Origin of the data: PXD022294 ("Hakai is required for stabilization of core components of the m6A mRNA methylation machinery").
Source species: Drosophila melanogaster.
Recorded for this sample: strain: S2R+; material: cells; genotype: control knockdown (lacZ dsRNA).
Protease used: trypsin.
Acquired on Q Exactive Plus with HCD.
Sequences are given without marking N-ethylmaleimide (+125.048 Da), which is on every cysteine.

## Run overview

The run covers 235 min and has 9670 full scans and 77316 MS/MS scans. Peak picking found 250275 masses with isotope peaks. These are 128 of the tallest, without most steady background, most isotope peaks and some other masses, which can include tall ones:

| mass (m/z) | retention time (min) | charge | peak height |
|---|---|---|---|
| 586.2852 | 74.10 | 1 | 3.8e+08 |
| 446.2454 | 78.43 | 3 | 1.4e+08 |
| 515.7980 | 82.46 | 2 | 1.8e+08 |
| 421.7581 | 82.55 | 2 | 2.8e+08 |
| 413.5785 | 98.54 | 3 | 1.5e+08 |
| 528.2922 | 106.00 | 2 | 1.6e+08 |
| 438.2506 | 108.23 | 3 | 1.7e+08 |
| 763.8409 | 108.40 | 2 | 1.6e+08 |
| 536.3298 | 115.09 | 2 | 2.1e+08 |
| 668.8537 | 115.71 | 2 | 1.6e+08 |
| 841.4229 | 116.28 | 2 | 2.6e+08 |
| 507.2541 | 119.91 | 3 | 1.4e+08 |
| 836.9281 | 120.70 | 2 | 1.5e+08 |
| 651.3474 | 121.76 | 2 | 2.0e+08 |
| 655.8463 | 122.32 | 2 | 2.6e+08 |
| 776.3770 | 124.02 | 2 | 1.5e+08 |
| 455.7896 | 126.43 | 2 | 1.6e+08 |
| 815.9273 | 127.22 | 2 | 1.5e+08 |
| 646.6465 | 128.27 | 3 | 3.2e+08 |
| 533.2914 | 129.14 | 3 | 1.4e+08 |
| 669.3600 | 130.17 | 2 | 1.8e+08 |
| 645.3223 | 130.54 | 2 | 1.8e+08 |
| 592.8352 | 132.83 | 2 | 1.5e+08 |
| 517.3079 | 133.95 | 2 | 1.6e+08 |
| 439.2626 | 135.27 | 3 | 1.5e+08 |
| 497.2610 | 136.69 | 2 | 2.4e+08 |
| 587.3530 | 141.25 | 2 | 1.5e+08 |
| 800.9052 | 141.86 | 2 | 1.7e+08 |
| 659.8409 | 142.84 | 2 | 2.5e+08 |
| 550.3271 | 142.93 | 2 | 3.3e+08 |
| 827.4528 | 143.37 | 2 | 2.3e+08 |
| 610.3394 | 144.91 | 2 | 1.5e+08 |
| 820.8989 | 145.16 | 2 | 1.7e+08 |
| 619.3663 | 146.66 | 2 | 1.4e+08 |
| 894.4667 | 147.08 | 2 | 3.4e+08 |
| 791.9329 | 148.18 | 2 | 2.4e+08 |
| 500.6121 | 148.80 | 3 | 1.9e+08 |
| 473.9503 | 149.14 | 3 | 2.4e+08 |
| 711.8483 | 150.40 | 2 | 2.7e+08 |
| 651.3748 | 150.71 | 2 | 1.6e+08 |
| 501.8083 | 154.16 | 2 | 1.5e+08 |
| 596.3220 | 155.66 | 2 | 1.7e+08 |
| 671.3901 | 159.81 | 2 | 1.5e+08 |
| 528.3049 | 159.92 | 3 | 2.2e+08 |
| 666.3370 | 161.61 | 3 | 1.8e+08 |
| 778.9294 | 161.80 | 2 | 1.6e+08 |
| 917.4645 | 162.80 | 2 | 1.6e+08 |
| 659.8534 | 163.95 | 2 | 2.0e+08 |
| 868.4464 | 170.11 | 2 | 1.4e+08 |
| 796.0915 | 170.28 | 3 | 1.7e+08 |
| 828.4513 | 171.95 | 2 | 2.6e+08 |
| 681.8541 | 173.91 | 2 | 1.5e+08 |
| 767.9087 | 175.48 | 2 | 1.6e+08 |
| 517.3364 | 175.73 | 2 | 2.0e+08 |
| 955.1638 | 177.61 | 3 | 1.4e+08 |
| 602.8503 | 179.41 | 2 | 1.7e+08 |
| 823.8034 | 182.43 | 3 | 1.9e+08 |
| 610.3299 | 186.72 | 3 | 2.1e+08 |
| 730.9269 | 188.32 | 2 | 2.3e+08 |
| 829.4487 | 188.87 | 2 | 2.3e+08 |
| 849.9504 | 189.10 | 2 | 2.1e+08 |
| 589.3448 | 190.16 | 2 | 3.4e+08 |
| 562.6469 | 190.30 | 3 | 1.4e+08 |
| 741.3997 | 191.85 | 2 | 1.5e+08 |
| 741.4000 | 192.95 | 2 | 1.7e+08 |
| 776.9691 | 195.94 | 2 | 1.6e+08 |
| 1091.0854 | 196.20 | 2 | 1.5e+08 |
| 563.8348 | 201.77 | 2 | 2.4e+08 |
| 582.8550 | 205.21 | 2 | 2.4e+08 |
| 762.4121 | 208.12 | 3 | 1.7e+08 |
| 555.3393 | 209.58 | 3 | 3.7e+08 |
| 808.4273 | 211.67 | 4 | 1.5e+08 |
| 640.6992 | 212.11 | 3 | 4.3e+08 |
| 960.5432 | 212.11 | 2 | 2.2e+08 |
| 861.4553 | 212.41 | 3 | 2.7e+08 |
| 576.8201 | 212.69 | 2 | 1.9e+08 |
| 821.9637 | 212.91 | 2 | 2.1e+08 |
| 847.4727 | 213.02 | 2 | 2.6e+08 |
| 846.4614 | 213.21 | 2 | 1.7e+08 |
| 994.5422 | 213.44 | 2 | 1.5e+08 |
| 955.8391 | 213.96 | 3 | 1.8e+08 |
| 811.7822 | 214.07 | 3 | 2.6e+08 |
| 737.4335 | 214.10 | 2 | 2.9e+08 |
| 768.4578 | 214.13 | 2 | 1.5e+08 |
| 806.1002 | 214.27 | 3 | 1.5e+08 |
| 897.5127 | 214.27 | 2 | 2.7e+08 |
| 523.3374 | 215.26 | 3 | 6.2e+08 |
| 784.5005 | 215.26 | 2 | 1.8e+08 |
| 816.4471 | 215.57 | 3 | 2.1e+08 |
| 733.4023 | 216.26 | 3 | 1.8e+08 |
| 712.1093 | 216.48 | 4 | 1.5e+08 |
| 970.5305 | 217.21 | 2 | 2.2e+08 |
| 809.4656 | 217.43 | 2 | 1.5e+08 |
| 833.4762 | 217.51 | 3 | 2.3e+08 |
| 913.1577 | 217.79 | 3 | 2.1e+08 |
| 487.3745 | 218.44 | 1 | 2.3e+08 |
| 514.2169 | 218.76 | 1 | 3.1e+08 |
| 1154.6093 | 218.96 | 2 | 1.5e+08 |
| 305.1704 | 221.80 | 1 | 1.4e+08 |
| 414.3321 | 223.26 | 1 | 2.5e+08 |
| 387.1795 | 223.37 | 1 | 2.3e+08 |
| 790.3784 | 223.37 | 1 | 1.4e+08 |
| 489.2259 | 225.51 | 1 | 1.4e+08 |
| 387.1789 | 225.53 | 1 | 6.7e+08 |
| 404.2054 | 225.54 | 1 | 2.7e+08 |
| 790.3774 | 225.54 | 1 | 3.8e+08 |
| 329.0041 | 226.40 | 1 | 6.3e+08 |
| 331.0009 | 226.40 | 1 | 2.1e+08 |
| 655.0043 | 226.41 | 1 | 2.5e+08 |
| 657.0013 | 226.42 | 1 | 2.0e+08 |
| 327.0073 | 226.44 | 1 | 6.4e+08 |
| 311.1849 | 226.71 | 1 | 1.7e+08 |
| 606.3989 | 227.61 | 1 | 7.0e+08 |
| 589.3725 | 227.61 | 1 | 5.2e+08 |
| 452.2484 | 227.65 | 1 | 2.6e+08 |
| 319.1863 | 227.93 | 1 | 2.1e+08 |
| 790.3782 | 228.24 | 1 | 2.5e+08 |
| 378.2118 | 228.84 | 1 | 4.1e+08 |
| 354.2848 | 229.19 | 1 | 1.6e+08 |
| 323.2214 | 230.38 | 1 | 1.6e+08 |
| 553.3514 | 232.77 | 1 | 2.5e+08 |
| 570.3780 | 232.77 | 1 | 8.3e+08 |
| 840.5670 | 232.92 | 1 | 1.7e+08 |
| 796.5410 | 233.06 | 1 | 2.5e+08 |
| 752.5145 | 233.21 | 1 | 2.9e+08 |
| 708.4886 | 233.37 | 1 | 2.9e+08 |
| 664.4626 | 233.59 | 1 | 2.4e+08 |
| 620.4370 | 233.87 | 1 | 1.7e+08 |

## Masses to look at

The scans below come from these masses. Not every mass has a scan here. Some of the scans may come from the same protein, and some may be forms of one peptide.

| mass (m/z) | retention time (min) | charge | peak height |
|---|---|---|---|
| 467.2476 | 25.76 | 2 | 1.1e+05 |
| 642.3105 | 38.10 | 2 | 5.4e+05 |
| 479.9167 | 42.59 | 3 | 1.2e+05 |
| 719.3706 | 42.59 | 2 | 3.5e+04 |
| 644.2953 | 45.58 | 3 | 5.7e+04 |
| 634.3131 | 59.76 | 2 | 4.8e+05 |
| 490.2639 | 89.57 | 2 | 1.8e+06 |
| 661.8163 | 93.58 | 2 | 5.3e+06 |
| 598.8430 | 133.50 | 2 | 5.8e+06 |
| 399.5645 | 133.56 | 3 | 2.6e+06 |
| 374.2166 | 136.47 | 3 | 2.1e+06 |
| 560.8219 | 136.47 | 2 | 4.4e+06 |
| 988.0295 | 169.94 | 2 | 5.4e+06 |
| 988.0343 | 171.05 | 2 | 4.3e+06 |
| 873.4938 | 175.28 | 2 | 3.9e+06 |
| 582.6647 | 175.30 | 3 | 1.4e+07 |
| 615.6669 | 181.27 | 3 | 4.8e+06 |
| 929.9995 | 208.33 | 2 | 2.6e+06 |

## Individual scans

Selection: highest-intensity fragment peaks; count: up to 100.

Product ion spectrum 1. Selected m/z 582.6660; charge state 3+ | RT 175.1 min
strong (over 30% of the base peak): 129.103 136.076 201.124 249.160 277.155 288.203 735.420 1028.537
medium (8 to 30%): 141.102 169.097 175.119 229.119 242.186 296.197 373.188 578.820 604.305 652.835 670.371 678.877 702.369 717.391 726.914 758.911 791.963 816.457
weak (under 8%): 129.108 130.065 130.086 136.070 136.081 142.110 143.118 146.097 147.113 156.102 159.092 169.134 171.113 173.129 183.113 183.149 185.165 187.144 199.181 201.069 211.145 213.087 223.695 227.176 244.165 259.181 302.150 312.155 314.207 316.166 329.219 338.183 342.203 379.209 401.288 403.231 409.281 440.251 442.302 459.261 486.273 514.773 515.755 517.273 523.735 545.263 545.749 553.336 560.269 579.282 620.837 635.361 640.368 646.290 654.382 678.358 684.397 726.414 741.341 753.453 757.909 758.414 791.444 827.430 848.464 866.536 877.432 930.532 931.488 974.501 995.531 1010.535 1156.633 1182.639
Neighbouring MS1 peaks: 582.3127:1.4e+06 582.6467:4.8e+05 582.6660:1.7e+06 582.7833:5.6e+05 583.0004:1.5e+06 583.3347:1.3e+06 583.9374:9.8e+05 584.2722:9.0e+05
Ion assignments: y1 (175.119) | y2 (288.203) | y3 (403.231) | y4 (517.273) | y5 (604.305) | y6 (717.391) | y7 (816.457) | y8 (931.488) | y9 (1028.537) | y9++ (514.773) | y10 (1156.633) | y10++ (578.820) | y11++ (635.361) | y12++ (678.877) | y13++ (735.420) | y14++ (791.963) | b2 (277.155) | b8 (930.532) | y9-H2O (1010.535) | y12-NH3++ (670.371) | y13-H2O++ (726.414) | y13-NH3++ (726.914) | b4-H2O (459.261) | a2 (249.160) | internal LS-CO (173.129) | internal LS-H2O (183.113) | internal LL-CO (199.181) | internal LS (201.124) | internal PD (213.087) | internal LL (227.176) | internal DL (229.119) | internal LK (242.186) | internal LLS-H2O (296.197) | internal PDV (312.155) | internal LLS (314.207) | internal SLK (329.219) | internal KPDV (440.251) | internal LSLK (442.302) | imm Y (136.076)
First choice: YLLSLKPDVLSNDLR [secure]
Source protein: E3 ubiquitin-protein ligase UBR1 (Ubr1, Q9VX91)

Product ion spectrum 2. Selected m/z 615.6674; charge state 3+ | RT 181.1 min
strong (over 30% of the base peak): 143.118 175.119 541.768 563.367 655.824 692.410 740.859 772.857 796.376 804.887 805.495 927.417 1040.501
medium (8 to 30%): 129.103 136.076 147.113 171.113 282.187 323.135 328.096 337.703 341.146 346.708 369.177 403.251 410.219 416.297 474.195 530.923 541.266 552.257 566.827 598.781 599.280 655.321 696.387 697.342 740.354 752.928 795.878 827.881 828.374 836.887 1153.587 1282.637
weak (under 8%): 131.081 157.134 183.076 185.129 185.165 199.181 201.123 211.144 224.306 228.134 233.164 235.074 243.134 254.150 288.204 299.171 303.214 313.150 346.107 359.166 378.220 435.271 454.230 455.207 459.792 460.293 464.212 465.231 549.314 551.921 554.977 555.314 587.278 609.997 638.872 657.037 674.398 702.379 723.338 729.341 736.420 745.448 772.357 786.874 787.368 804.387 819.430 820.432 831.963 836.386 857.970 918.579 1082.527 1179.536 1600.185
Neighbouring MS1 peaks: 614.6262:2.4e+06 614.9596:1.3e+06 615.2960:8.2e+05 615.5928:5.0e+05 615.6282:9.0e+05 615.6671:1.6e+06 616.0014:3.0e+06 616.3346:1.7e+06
Ion assignments: y1 (175.119) | y2 (303.214) | y3 (416.297) | y4 (563.367) | y4++ (282.187) | y5 (692.410) | y5++ (346.708) | y6 (805.495) | y6++ (403.251) | y7 (918.579) | y7++ (459.792) | y10++ (638.872) | y11++ (696.387) | y12++ (752.928) | y14++ (831.963) | y14+++ (554.977) | b2 (183.076) | b4 (341.146) | b5 (454.230) | b9 (927.417) | b9++ (464.212) | b10 (1040.501) | b11 (1153.587) | b12 (1282.637) | y5-H2O (674.398) | y5-H2O++ (337.703) | b4-H2O (323.135) | b9-H2O++ (455.207) | a4 (313.150) | precursor-NH3+++ (609.997) | internal DRS (359.166) | internal DRSD (474.195) | y14+++ M+1 (555.314)
First choice: [-17.0265]-QAGTLDRSDIIEFLKR [secure]
Source protein: E3 ubiquitin-protein ligase UBR1 (Ubr1, Q9VX91)

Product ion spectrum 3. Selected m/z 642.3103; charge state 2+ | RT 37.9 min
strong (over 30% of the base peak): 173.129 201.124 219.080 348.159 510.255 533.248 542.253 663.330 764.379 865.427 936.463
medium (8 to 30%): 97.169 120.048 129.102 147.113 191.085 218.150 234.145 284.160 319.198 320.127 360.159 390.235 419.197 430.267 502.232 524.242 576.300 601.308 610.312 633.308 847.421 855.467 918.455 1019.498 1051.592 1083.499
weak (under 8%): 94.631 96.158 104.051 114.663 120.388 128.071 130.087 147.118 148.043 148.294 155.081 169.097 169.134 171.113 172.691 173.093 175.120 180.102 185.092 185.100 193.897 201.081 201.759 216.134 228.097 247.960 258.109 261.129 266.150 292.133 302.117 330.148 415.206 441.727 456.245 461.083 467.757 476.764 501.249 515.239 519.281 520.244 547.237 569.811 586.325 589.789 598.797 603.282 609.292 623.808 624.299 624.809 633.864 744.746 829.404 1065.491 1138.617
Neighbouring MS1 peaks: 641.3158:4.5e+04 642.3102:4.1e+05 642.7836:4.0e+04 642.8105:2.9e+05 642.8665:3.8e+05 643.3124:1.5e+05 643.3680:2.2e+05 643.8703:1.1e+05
Ion assignments: y1 (147.113) | y2 (218.150) | y3 (319.198) | y4 (390.235) | y5 (519.281) | y6 (576.300) | y7 (663.330) | y8 (764.379) | y9 (865.427) | y10 (936.463) | y11 (1083.499) | y11++ (542.253) | y12++ (598.797) | b2 (201.124) | b3 (348.159) | b4 (419.197) | b5 (520.244) | y1-H2O (129.102) | y1-NH3 (130.087) | y9-H2O (847.421) | y10-H2O (918.455) | y11-CH4SO (1019.498) | y11-H2O (1065.491) | y11-CH4SO++ (510.255) | y11-H2O++ (533.248) | y12-H2O++ (589.789) | b3-CH4SO (284.160) | b3-H2O (330.148) | b5-CH4SO (456.245) | b5-H2O (502.232) | b6-H2O (603.282) | a2 (173.129) | precursor-CH4SO++ (610.312) | precursor-H2O++ (633.308) | internal AT-H2O (155.081) | internal AT (173.093) | internal M[+15.9949]A-CO (191.085) | internal M[+15.9949]A (219.080) | internal GEA (258.109) | internal LM[+15.9949] (261.129) | internal M[+15.9949]AT-H2O (302.117) | internal M[+15.9949]AT (320.127) | imm M (104.051)
First choice: SLM[+15.9949]ATTSGEATAK [secure]
Source protein: RRM domain-containing protein (Dmel\CG3335, Q9VT19)
Further peaks fit a co-eluting peptide: LSGTRPATAPVSK (2+, m/z 642.87): y2 (234.145) | y4 (430.267) | b9 (855.467) | b11 (1051.592) | b12 (1138.617)

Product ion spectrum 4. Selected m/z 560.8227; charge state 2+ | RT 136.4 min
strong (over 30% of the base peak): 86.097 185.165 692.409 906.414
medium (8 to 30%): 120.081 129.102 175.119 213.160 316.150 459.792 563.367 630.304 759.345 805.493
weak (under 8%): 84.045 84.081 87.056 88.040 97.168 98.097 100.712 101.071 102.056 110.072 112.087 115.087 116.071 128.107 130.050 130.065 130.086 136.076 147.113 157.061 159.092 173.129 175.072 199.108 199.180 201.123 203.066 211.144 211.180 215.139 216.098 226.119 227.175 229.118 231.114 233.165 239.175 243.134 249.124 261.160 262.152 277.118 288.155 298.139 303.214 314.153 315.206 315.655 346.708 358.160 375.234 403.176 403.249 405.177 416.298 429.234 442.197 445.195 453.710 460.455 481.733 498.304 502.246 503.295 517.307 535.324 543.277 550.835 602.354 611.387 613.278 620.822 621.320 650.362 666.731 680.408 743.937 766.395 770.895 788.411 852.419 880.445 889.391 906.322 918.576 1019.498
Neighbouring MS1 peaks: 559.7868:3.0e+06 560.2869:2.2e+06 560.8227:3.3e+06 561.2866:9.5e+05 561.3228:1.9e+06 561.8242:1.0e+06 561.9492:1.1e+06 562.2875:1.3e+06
Compared with scan 2, this peptide measures about 724.35 Da lighter. Shared peaks include scan 2's y3, y4, y5, y5++, y6, y6++, y7 and y7++. Moved by the same mass: scan 2's b9 to 203.066 (b2 here), b10 to 316.150 (b3 here), b11 to 429.234 (b4 here).
Ion assignments: y1 (175.119) | y2 (303.214) | y3 (416.298) | y4 (563.367) | y5 (692.409) | y5++ (346.708) | y6 (805.493) | y6++ (403.249) | y7 (918.576) | y7++ (459.792) | y8++ (517.307) | b2 (203.066) | b3 (316.150) | b4 (429.234) | b3-H2O (298.139) | a2 (175.072) | a3 (288.155) | internal II-CO (199.180) | internal DI-CO (201.123) | internal IE-CO (215.139) | internal II (227.175) | internal DI (229.118) | internal FL-CO (233.165) | internal IE (243.134) | internal EF-CO (249.124) | internal FL (261.160) | internal EF (277.118) | imm E-H2O (84.045) | imm K-NH3 (84.081) | imm L/I (86.097) | imm D (88.040) | imm E (102.056) | imm R-NH3 (112.087) | imm F (120.081)
First choice: SDIIEFLKR [secure]
Source protein: E3 ubiquitin-protein ligase UBR1 (Ubr1, Q9VX91)
Further peaks fit a co-eluting peptide: VLFEQVCR (2+, m/z 559.79): b2 (213.160) | y2 (403.176) | y3 (502.246) | y4 (630.304) | y5 (759.345) | y6 (906.414) | y7 (1019.498)

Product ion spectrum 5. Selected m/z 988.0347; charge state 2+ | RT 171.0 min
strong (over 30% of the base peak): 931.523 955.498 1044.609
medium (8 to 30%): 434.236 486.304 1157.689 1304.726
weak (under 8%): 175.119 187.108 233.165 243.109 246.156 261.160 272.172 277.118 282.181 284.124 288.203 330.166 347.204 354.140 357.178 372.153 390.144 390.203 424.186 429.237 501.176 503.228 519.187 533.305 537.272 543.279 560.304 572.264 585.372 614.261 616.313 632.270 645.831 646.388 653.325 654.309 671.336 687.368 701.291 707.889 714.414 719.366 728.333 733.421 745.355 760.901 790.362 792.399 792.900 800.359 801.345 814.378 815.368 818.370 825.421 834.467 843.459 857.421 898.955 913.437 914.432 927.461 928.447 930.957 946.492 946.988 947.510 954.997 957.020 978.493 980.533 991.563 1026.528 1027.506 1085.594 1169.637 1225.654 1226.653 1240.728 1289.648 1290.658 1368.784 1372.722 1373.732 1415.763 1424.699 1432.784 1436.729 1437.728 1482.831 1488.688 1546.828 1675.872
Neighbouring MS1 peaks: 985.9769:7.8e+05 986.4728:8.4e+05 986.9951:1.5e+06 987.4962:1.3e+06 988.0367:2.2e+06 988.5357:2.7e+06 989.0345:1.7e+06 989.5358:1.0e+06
Ion assignments: y1 (175.119) | y2 (246.156) | y3 (347.204) | y4 (434.236) | y5 (533.305) | y6 (646.388) | y7 (733.421) | y8 (834.467) | y9 (931.523) | y10 (1044.609) | y11 (1157.689) | y12 (1304.726) | y13 (1432.784) | y14 (1546.828) | y15 (1675.872) | b2 (187.108) | b4 (429.237) | b5 (543.279) | b6 (671.336) | b7 (818.370) | y12-CH4SO (1240.728) | y13-CH4SO (1368.784) | y13-NH3 (1415.763) | y13-H2O++ (707.889) | y14-CH4SO (1482.831) | b3-H2O (282.181) | b6-H2O (653.325) | b6-NH3 (654.309) | b7-H2O (800.359) | b7-NH3 (801.345) | b8-NH3 (914.432) | b9-H2O (1026.528) | b9-NH3 (1027.506) | internal NQ (243.109) | internal SIE (330.166) | internal ENQ-H2O (354.140) | internal IEN (357.178) | internal ENQ (372.153) | internal NQM[+15.9949] (390.144) | internal NQM[+15.9949]I (503.228) | internal ENQM[+15.9949] (519.187)
First choice: VSIENQM[+15.9949]ILPTSLVSTAR [secure]
Source protein: E3 ubiquitin-protein ligase UBR1 (Ubr1, Q9VX91)
Further peaks fit a co-eluting peptide: IFEFFGM[+15.9949]NKEEVPTIR (2+, m/z 987.00): b2 (261.160) | y2 (288.203) | b3 (390.203) | y4 (486.304) | b4 (537.272) | y5 (585.372) | y6 (714.414) | y7 (843.459) | y9 (1085.594) | y11 (1289.648) | y12 (1436.729)

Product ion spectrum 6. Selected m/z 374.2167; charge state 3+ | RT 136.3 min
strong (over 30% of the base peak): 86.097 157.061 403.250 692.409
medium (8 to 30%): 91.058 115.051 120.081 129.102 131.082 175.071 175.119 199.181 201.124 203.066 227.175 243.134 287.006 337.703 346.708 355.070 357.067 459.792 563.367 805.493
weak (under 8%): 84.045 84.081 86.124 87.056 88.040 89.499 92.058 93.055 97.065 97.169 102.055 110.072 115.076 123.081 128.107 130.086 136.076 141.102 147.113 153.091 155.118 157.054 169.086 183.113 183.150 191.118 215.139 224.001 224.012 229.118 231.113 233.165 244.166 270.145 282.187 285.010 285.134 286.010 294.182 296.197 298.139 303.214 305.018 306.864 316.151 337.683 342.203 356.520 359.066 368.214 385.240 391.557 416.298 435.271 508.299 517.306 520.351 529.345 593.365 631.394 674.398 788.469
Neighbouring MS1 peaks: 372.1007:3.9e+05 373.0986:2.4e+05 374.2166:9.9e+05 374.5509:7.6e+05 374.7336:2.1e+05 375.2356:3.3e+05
Same neutral mass as scan 4, at another charge and at about the same time. The peaks in common include that scan's y3, y4, y5, y5++, y6, y6++, y7++ and y8++.
Ion assignments: y1 (175.119) | y2 (303.214) | y3 (416.298) | y4 (563.367) | y4++ (282.187) | y5 (692.409) | y5++ (346.708) | y6 (805.493) | y6++ (403.250) | y7++ (459.792) | y7+++ (306.864) | y8++ (517.306) | b2 (203.066) | b3 (316.151) | y5-H2O (674.398) | y5-H2O++ (337.703) | y6-NH3 (788.469) | y8-H2O++ (508.299) | b3-H2O (298.139) | a2 (175.071) | precursor-H2O+++ (368.214) | internal II-CO (199.181) | internal DI-CO (201.124) | internal IE-CO (215.139) | internal II (227.175) | internal DI (229.118) | internal IE (243.134) | internal DII (342.203) | imm E-H2O (84.045) | imm K-NH3 (84.081) | imm L/I (86.097) | imm D (88.040) | imm E (102.055) | imm F (120.081)
First choice: SDIIEFLKR [secure]
Source protein: E3 ubiquitin-protein ligase UBR1 (Ubr1, Q9VX91)

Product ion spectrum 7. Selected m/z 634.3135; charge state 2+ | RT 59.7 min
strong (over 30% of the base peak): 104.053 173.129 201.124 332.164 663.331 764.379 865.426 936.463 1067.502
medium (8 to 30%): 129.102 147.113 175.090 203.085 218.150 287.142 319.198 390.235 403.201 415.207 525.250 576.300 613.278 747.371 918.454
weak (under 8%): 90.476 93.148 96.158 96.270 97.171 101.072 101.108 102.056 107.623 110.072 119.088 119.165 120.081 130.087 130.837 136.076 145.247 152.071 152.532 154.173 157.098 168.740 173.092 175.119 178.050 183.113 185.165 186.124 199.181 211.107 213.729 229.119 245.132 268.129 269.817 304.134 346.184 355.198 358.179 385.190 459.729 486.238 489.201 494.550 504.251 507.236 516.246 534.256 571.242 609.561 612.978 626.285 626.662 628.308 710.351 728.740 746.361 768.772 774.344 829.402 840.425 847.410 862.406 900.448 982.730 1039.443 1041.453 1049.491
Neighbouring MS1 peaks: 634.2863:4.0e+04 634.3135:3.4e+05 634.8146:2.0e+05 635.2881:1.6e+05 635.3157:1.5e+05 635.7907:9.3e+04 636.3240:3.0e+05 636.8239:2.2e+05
Against scan 3, the neutral mass is about 15.99 Da lighter. Shared peaks include that scan's y2, y3, y4, y6, y7, y8, y9 and y10. Shifted by that mass, divided by the ion's charge: that scan's b3 to 332.164, b4 to 403.201, b5 to 504.251, y11 to 1067.502, y11++ to 534.256.
Ion assignments: y1 (147.113) | y2 (218.150) | y3 (319.198) | y4 (390.235) | y6 (576.300) | y7 (663.331) | y8 (764.379) | y9 (865.426) | y10 (936.463) | y11 (1067.502) | y11++ (534.256) | b2 (201.124) | b3 (332.164) | b4 (403.201) | b5 (504.251) | y1-H2O (129.102) | y1-NH3 (130.087) | y8-H2O (746.361) | y9-H2O (847.410) | y10-H2O (918.454) | y10-H2O++ (459.729) | y11-H2O (1049.491) | y11-H2O++ (525.250) | b2-H2O (183.113) | b4-H2O (385.190) | b5-H2O (486.238) | a2 (173.129) | internal AT (173.092) | internal MA-CO (175.090) | internal MA (203.085) | internal LM (245.132) | internal MAT (304.134) | imm K (101.108) | imm E (102.056) | imm M (104.053)
First choice: SLMATTSGEATAK [secure]
Source protein: RRM domain-containing protein (Dmel\CG3335, Q9VT19)

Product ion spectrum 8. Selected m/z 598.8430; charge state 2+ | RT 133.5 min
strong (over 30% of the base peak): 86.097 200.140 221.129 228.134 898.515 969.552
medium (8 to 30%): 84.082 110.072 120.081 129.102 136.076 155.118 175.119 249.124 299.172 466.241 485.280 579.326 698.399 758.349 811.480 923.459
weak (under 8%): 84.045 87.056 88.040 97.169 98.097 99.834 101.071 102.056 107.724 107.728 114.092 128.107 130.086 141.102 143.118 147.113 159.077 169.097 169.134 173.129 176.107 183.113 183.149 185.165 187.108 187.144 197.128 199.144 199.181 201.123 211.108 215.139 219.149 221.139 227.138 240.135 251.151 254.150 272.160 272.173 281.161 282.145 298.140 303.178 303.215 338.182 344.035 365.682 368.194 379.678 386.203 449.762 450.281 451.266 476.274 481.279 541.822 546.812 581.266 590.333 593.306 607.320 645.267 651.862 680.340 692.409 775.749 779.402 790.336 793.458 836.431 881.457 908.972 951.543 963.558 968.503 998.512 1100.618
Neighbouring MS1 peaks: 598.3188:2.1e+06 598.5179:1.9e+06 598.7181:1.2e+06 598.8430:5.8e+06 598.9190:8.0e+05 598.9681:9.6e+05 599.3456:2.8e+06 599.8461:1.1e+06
Ion assignments: y1 (175.119) | y2 (303.215) | y3 (450.281) | y5 (698.399) | y6 (811.480) | y7 (898.515) | y7++ (449.762) | y8 (969.552) | y8++ (485.280) | y9++ (541.822) | b2 (228.134) | b3 (299.172) | b4 (386.203) | y8-H2O (951.543) | y8-H2O++ (476.274) | b2-NH3 (211.108) | b3-H2O (281.161) | b3-NH3 (282.145) | b4-H2O (368.194) | b5-H2O (481.279) | a1 (87.056) | a2 (200.140) | precursor-NH3++ (590.333) | internal AS (159.077) | internal SL-CO (173.129) | internal SL-H2O (183.113) | internal LT-CO (187.144) | internal LT-H2O (197.128) | internal SL (201.123) | internal LT (215.139) | internal TF-CO (221.129) | internal TF (249.124) | internal IAS-H2O (254.150) | internal IAS (272.160) | imm K-NH3 (84.082) | imm L/I (86.097) | imm F (120.081)
First choice: NIASLTFFKR [secure]
Source protein: E3 ubiquitin-protein ligase UBR1 (Ubr1, Q9VX91)

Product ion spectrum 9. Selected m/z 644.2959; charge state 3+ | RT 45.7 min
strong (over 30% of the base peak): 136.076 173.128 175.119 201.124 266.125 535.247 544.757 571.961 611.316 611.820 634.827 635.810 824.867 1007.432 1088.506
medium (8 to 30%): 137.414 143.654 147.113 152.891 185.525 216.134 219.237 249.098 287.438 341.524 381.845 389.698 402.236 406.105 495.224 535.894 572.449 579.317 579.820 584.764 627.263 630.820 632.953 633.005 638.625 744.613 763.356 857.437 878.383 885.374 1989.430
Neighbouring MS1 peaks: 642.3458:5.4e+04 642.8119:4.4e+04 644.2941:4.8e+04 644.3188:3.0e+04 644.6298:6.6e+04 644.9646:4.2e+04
Ion assignments: y1 (175.119) | y5 (535.247) | y7 (763.356) | y8 (878.383) | y9 (1007.432) | b2 (266.125) | b10++ (584.764) | y15-NH3++ (824.867) | b2-NH3 (249.098) | precursor-NH3+++ (638.625)
First choice: HQQDSLSKEDDISESGR [probable]
Source protein: RRM domain-containing protein (Dmel\CG3335, Q9VT19)

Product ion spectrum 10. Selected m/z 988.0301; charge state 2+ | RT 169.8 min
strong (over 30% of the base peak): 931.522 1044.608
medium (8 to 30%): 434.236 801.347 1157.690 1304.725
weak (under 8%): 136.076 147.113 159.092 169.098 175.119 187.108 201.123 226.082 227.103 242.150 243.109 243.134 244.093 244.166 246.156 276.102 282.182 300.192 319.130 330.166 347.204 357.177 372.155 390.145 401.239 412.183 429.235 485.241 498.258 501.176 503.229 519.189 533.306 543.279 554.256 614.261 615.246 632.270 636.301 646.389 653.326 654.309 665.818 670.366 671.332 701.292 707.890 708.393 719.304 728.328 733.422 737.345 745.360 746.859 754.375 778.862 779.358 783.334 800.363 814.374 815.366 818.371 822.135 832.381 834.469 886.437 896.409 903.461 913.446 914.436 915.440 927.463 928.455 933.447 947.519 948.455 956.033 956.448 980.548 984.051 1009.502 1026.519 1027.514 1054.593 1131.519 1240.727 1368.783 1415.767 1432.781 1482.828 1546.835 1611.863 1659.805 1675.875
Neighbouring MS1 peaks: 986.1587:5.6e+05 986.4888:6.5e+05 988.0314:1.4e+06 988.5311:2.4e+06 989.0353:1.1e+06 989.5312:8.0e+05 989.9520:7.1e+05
The same precursor as scan 5. Shared peaks include scan 5's y8, y9, y10, y11, y12, y13, y14 and y15.
Ion assignments: y1 (175.119) | y2 (246.156) | y3 (347.204) | y4 (434.236) | y5 (533.306) | y6 (646.389) | y7 (733.422) | y8 (834.469) | y9 (931.522) | y10 (1044.608) | y11 (1157.690) | y12 (1304.725) | y13 (1432.781) | y14 (1546.835) | y15 (1675.875) | b2 (187.108) | b3 (300.192) | b4 (429.235) | b5 (543.279) | b6 (671.332) | b7 (818.371) | y12-CH4SO (1240.727) | y13-CH4SO (1368.783) | y13-NH3 (1415.767) | y13-H2O++ (707.890) | y14-CH4SO (1482.828) | y15-CH4SO (1611.863) | b2-H2O (169.098) | b3-H2O (282.182) | b6-H2O (653.326) | b6-NH3 (654.309) | b7-CH4SO (754.375) | b7-H2O (800.363) | b7-NH3 (801.347) | b8-H2O (913.446) | b8-NH3 (914.436) | b9-CH4SO (980.548) | b9-NH3 (1027.514) | a4 (401.239) | precursor-CH4SO++ (956.033) | internal SI (201.123) | internal EN-H2O (226.082) | internal NQ (243.109) | internal IE (243.134) | internal EN (244.093) | internal QM[+15.9949] (276.102) | internal SIE (330.166) | internal IEN (357.177) | internal NQM[+15.9949] (390.145) | internal NQM[+15.9949]I (503.229) | internal ENQM[+15.9949] (519.189) | y13-H2O++ M+1 (708.393) | b8-NH3 M+1 (915.440)
First choice: VSIENQM[+15.9949]ILPTSLVSTAR [secure]
Source protein: E3 ubiquitin-protein ligase UBR1 (Ubr1, Q9VX91)

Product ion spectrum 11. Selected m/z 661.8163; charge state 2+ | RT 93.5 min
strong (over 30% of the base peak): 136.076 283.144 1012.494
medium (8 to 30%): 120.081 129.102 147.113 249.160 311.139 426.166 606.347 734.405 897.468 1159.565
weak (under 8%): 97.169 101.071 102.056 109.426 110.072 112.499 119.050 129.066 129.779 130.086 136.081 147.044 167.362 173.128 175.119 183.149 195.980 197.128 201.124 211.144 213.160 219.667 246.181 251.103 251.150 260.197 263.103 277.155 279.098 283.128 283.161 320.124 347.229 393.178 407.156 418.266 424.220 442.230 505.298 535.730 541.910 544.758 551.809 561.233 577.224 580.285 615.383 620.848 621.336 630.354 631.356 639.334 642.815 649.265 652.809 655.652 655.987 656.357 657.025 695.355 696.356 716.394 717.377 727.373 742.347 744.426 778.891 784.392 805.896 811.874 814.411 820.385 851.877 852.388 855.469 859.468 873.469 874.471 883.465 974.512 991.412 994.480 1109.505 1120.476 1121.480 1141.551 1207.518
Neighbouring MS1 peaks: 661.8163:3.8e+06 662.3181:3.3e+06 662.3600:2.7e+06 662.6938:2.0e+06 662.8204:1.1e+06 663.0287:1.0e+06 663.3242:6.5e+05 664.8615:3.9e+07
Ion assignments: y1 (147.113) | y2 (246.181) | y3 (347.229) | y4 (418.266) | y5 (505.298) | y6 (606.347) | y7 (734.405) | y8 (897.468) | y9 (1012.494) | y10 (1159.565) | y10++ (580.285) | b2 (311.139) | b3 (426.166) | y1-H2O (129.102) | y1-NH3 (130.086) | y7-H2O (716.394) | y7-NH3 (717.377) | y9-H2O (994.480) | y10-H2O (1141.551) | a2 (283.144) | precursor-H2O++ (652.809) | internal TV-CO (173.128) | internal TV (201.124) | internal DY-CO (251.103) | internal FD (263.103) | internal DY (279.098) | internal YQT (393.178) | internal DYQ (407.156) | imm Q (101.071) | imm F (120.081) | imm Y (136.076)
First choice: YFDYQTSATVK [secure]
Source protein: E3 ubiquitin-protein ligase UBR1 (Ubr1, Q9VX91)

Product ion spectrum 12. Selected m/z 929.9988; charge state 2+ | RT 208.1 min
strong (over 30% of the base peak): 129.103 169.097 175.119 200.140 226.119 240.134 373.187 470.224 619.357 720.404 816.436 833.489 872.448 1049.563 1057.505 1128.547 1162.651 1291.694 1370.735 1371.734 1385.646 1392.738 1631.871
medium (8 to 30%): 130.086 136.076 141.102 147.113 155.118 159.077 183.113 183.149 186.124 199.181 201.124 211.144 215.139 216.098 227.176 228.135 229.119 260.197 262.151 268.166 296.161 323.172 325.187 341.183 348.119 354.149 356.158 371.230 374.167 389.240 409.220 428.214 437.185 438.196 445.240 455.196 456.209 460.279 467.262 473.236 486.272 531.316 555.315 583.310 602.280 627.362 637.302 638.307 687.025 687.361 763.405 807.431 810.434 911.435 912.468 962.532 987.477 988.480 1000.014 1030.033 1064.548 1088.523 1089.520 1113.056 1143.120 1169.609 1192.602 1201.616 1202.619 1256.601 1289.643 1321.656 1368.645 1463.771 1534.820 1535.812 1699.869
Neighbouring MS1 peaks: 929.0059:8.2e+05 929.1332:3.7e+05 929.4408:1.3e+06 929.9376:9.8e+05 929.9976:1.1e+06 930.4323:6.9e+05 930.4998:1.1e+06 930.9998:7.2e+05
Ion assignments: y1 (175.119) | y2 (262.151) | y3 (409.220) | y5 (619.357) | y6 (720.404) | y7 (833.489) | y8 (962.532) | y9 (1049.563) | y10 (1162.651) | y11 (1291.694) | y12 (1392.738) | y13 (1463.771) | y14 (1534.820) | y15 (1631.871) | y15++ (816.436) | b2 (228.135) | b3 (325.187) | b5 (467.262) | b8 (810.434) | y15-H2O++ (807.431) | a2 (200.140) | internal PAA (240.134) | internal PAAT (341.183) | internal PAATE (470.224) | internal PAATEI (583.310) | y14 M+1 (1535.812)
First choice: NLPAATEISEITPIFSR [secure]
Source protein: RRM domain-containing protein (Dmel\CG3335, Q9VT19)
Further peaks fit a co-eluting peptide: SATNVEQAFM[+15.9949]TMAAEIK (2+, m/z 929.44): y1 (147.113) | b2 (159.077) | y2 (260.197) | b4 (374.167) | y3 (389.240) | y4 (460.279) | b5 (473.236) | y5 (531.316) | b6 (602.280) | y7 (763.405) | y9 (1057.505) | y10 (1128.547) | y11 (1256.601) | y12 (1385.646)

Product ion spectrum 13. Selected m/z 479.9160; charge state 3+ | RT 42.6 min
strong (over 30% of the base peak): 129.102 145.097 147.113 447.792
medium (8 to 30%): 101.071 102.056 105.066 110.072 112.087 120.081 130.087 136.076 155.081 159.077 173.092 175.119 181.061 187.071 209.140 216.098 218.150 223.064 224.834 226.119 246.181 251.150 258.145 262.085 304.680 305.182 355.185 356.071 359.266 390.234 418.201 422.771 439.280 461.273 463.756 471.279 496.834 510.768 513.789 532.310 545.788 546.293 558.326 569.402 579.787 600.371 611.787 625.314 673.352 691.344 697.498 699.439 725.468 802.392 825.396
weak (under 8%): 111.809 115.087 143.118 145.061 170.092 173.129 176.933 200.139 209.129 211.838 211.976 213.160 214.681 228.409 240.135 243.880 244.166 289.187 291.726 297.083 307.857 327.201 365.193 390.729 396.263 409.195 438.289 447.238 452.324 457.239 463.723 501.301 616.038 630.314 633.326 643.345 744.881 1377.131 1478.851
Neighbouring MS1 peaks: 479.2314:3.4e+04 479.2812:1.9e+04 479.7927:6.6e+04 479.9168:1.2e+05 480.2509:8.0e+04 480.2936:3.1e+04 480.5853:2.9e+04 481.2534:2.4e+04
Ion assignments: y1 (147.113) | y2 (218.150) | y3 (289.187) | y3++ (145.097) | y4 (390.234) | y5 (461.273) | y6 (532.310) | y13++ (633.326) | b2 (173.092) | b7 (691.344) | y1-H2O (129.102) | y1-NH3 (130.087) | y2-H2O (200.139) | y6-NH3++ (258.145) | y7-NH3 (643.345) | b2-H2O (155.081) | b3-H2O (226.119) | imm Q (101.071) | imm F (120.081)
First choice: TAAKFDGSQAATAAK [secure]
Source protein: RRM domain-containing protein (Dmel\CG3335, Q9VT19)

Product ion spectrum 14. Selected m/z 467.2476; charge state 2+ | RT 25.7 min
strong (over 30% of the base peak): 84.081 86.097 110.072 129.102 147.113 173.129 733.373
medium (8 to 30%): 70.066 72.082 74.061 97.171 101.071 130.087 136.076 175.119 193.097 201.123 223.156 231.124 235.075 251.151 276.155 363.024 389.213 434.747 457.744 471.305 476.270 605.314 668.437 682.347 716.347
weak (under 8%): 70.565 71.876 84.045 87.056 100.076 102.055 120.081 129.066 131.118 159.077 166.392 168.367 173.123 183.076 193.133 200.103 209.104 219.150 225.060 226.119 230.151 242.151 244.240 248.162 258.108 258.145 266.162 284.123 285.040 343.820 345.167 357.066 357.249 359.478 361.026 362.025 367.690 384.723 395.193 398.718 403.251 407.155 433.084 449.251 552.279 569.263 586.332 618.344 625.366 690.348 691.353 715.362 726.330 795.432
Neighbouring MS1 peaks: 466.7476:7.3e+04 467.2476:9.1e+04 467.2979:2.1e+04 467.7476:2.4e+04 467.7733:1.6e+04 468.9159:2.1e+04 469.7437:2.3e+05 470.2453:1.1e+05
Ion assignments: y1 (147.113) | y2 (276.155) | y4 (476.270) | y5 (605.314) | y6 (733.373) | b2 (201.123) | y1-H2O (129.102) | y1-NH3 (130.087) | y2-H2O (258.145) | y6-H2O (715.362) | y6-NH3 (716.347) | a1 (74.061) | a2 (173.129) | imm V (72.082) | imm E-H2O (84.045) | imm K-NH3 (84.081) | imm Q (101.071) | imm E (102.055)
First choice: TVQETVEK [probable]
Source protein: RRM domain-containing protein (Dmel\CG3335, Q9VT19)

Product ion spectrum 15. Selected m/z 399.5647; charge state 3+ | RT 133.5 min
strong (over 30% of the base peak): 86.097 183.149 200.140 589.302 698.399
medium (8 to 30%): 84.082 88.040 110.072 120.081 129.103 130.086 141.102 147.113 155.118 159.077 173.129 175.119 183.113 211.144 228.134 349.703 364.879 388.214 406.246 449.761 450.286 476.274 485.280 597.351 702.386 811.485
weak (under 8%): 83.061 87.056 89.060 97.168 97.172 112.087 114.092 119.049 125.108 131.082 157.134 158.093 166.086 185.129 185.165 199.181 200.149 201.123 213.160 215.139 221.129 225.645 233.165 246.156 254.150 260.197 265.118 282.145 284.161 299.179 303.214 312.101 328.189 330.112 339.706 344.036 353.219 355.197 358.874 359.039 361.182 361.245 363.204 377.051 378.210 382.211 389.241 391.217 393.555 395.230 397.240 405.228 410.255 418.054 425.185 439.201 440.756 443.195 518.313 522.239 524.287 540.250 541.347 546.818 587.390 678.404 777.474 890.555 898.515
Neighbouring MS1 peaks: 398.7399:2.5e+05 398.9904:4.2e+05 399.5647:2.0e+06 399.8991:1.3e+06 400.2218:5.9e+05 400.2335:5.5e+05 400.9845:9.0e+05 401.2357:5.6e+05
Same neutral mass as scan 8, in a different charge state and at about the same time. Shared peaks include scan 8's y1, y2, y3, y5, y6, y7, y7++ and y8++.
Ion assignments: y1 (175.119) | y2 (303.214) | y3 (450.286) | y3++ (225.645) | y4 (597.351) | y4++ (299.179) | y5 (698.399) | y5++ (349.703) | y6 (811.485) | y6++ (406.246) | y7 (898.515) | y7++ (449.761) | y8++ (485.280) | b2 (228.134) | y1-NH3 (158.093) | y6-H2O++ (397.240) | y7-H2O++ (440.756) | y8-H2O++ (476.274) | b3-NH3 (282.145) | a1 (87.056) | a2 (200.140) | internal AS-CO (131.082) | internal IA-CO (157.134) | internal AS (159.077) | internal SL-CO (173.129) | internal SL-H2O (183.113) | internal IA (185.129) | internal SL (201.123) | internal LT (215.139) | internal TFFK (524.287) | imm K-NH3 (84.082) | imm L/I (86.097) | imm R-NH3 (112.087) | imm F (120.081)
First choice: NIASLTFFKR [secure]
Source protein: E3 ubiquitin-protein ligase UBR1 (Ubr1, Q9VX91)

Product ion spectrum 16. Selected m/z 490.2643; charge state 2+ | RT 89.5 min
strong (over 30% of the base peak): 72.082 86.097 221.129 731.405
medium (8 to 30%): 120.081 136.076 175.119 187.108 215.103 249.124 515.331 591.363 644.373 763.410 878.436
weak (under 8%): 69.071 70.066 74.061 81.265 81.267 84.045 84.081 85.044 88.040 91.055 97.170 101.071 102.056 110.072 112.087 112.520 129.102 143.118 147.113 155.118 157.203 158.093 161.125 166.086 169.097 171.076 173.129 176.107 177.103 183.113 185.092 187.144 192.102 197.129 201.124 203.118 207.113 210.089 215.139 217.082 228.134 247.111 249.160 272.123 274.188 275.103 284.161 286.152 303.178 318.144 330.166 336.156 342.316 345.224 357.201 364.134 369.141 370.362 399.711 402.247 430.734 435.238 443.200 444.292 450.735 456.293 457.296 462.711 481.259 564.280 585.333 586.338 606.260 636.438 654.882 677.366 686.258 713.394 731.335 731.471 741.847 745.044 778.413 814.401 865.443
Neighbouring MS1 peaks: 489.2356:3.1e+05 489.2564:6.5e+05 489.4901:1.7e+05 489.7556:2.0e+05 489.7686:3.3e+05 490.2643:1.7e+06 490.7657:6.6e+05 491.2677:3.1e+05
Ion assignments: y1 (175.119) | y2 (303.178) | y3 (402.247) | y4 (515.331) | y5 (644.373) | y6 (731.405) | b2 (249.124) | b3 (336.156) | y1-NH3 (158.093) | y2-NH3 (286.152) | y6-H2O (713.394) | y6-H2O++ (357.201) | y7-H2O++ (430.734) | b3-H2O (318.144) | a1 (74.061) | a2 (221.129) | precursor-H2O++ (481.259) | internal SE (217.082) | internal VQ (228.134) | internal SEL (330.166) | imm V (72.082) | imm E-H2O (84.045) | imm L/I (86.097) | imm Q (101.071) | imm E (102.056) | imm R-NH3 (112.087) | imm F (120.081)
First choice: TFSELVQR [secure]
Source protein: E3 ubiquitin-protein ligase UBR1 (Ubr1, Q9VX91)

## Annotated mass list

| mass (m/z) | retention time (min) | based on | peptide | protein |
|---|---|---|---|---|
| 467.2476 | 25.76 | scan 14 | TVQETVEK | RRM domain-containing protein (Q9VT19) |
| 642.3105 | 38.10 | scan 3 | SLM[+15.9949]ATTSGEATAK | RRM domain-containing protein (Q9VT19) |
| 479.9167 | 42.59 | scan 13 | TAAKFDGSQAATAAK | RRM domain-containing protein (Q9VT19) |
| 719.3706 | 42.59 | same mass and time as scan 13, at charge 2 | TAAKFDGSQAATAAK | RRM domain-containing protein (Q9VT19) |
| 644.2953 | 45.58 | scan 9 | HQQDSLSKEDDISESGR | RRM domain-containing protein (Q9VT19) |
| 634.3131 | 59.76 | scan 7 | SLMATTSGEATAK | RRM domain-containing protein (Q9VT19) |
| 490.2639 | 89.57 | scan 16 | TFSELVQR | Ubr1 |
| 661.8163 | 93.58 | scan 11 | YFDYQTSATVK | Ubr1 |
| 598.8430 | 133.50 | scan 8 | NIASLTFFKR | Ubr1 |
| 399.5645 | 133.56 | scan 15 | NIASLTFFKR | Ubr1 |
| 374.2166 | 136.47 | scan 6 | SDIIEFLKR | Ubr1 |
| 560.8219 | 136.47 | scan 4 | SDIIEFLKR | Ubr1 |
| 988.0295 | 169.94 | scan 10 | VSIENQM[+15.9949]ILPTSLVSTAR | Ubr1 |
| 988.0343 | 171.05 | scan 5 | VSIENQM[+15.9949]ILPTSLVSTAR | Ubr1 |
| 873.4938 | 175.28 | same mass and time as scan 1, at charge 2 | YLLSLKPDVLSNDLR | Ubr1 |
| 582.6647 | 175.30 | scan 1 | YLLSLKPDVLSNDLR | Ubr1 |
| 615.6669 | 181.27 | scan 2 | [-17.0265]-QAGTLDRSDIIEFLKR | Ubr1 |
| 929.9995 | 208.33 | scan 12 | NLPAATEISEITPIFSR | RRM domain-containing protein (Q9VT19) |

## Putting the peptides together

- Scans 1, 2, 4, 5, 6, 8, 10, 11, 15 and 16: 7 peptides of E3 ubiquitin-protein ligase UBR1 (Ubr1, Q9VX91). These scans cover residues 29-44, 49-59, 295-312, 353-360, 479-488 and 498-512 of its 1824 residues.
- Scans 3, 7, 9, 12, 13 and 14: 5 peptides of RRM domain-containing protein (Dmel\CG3335, Q9VT19). These scans cover residues 224-236, 349-365, 558-574, 690-697 and 879-893 of its 918 residues.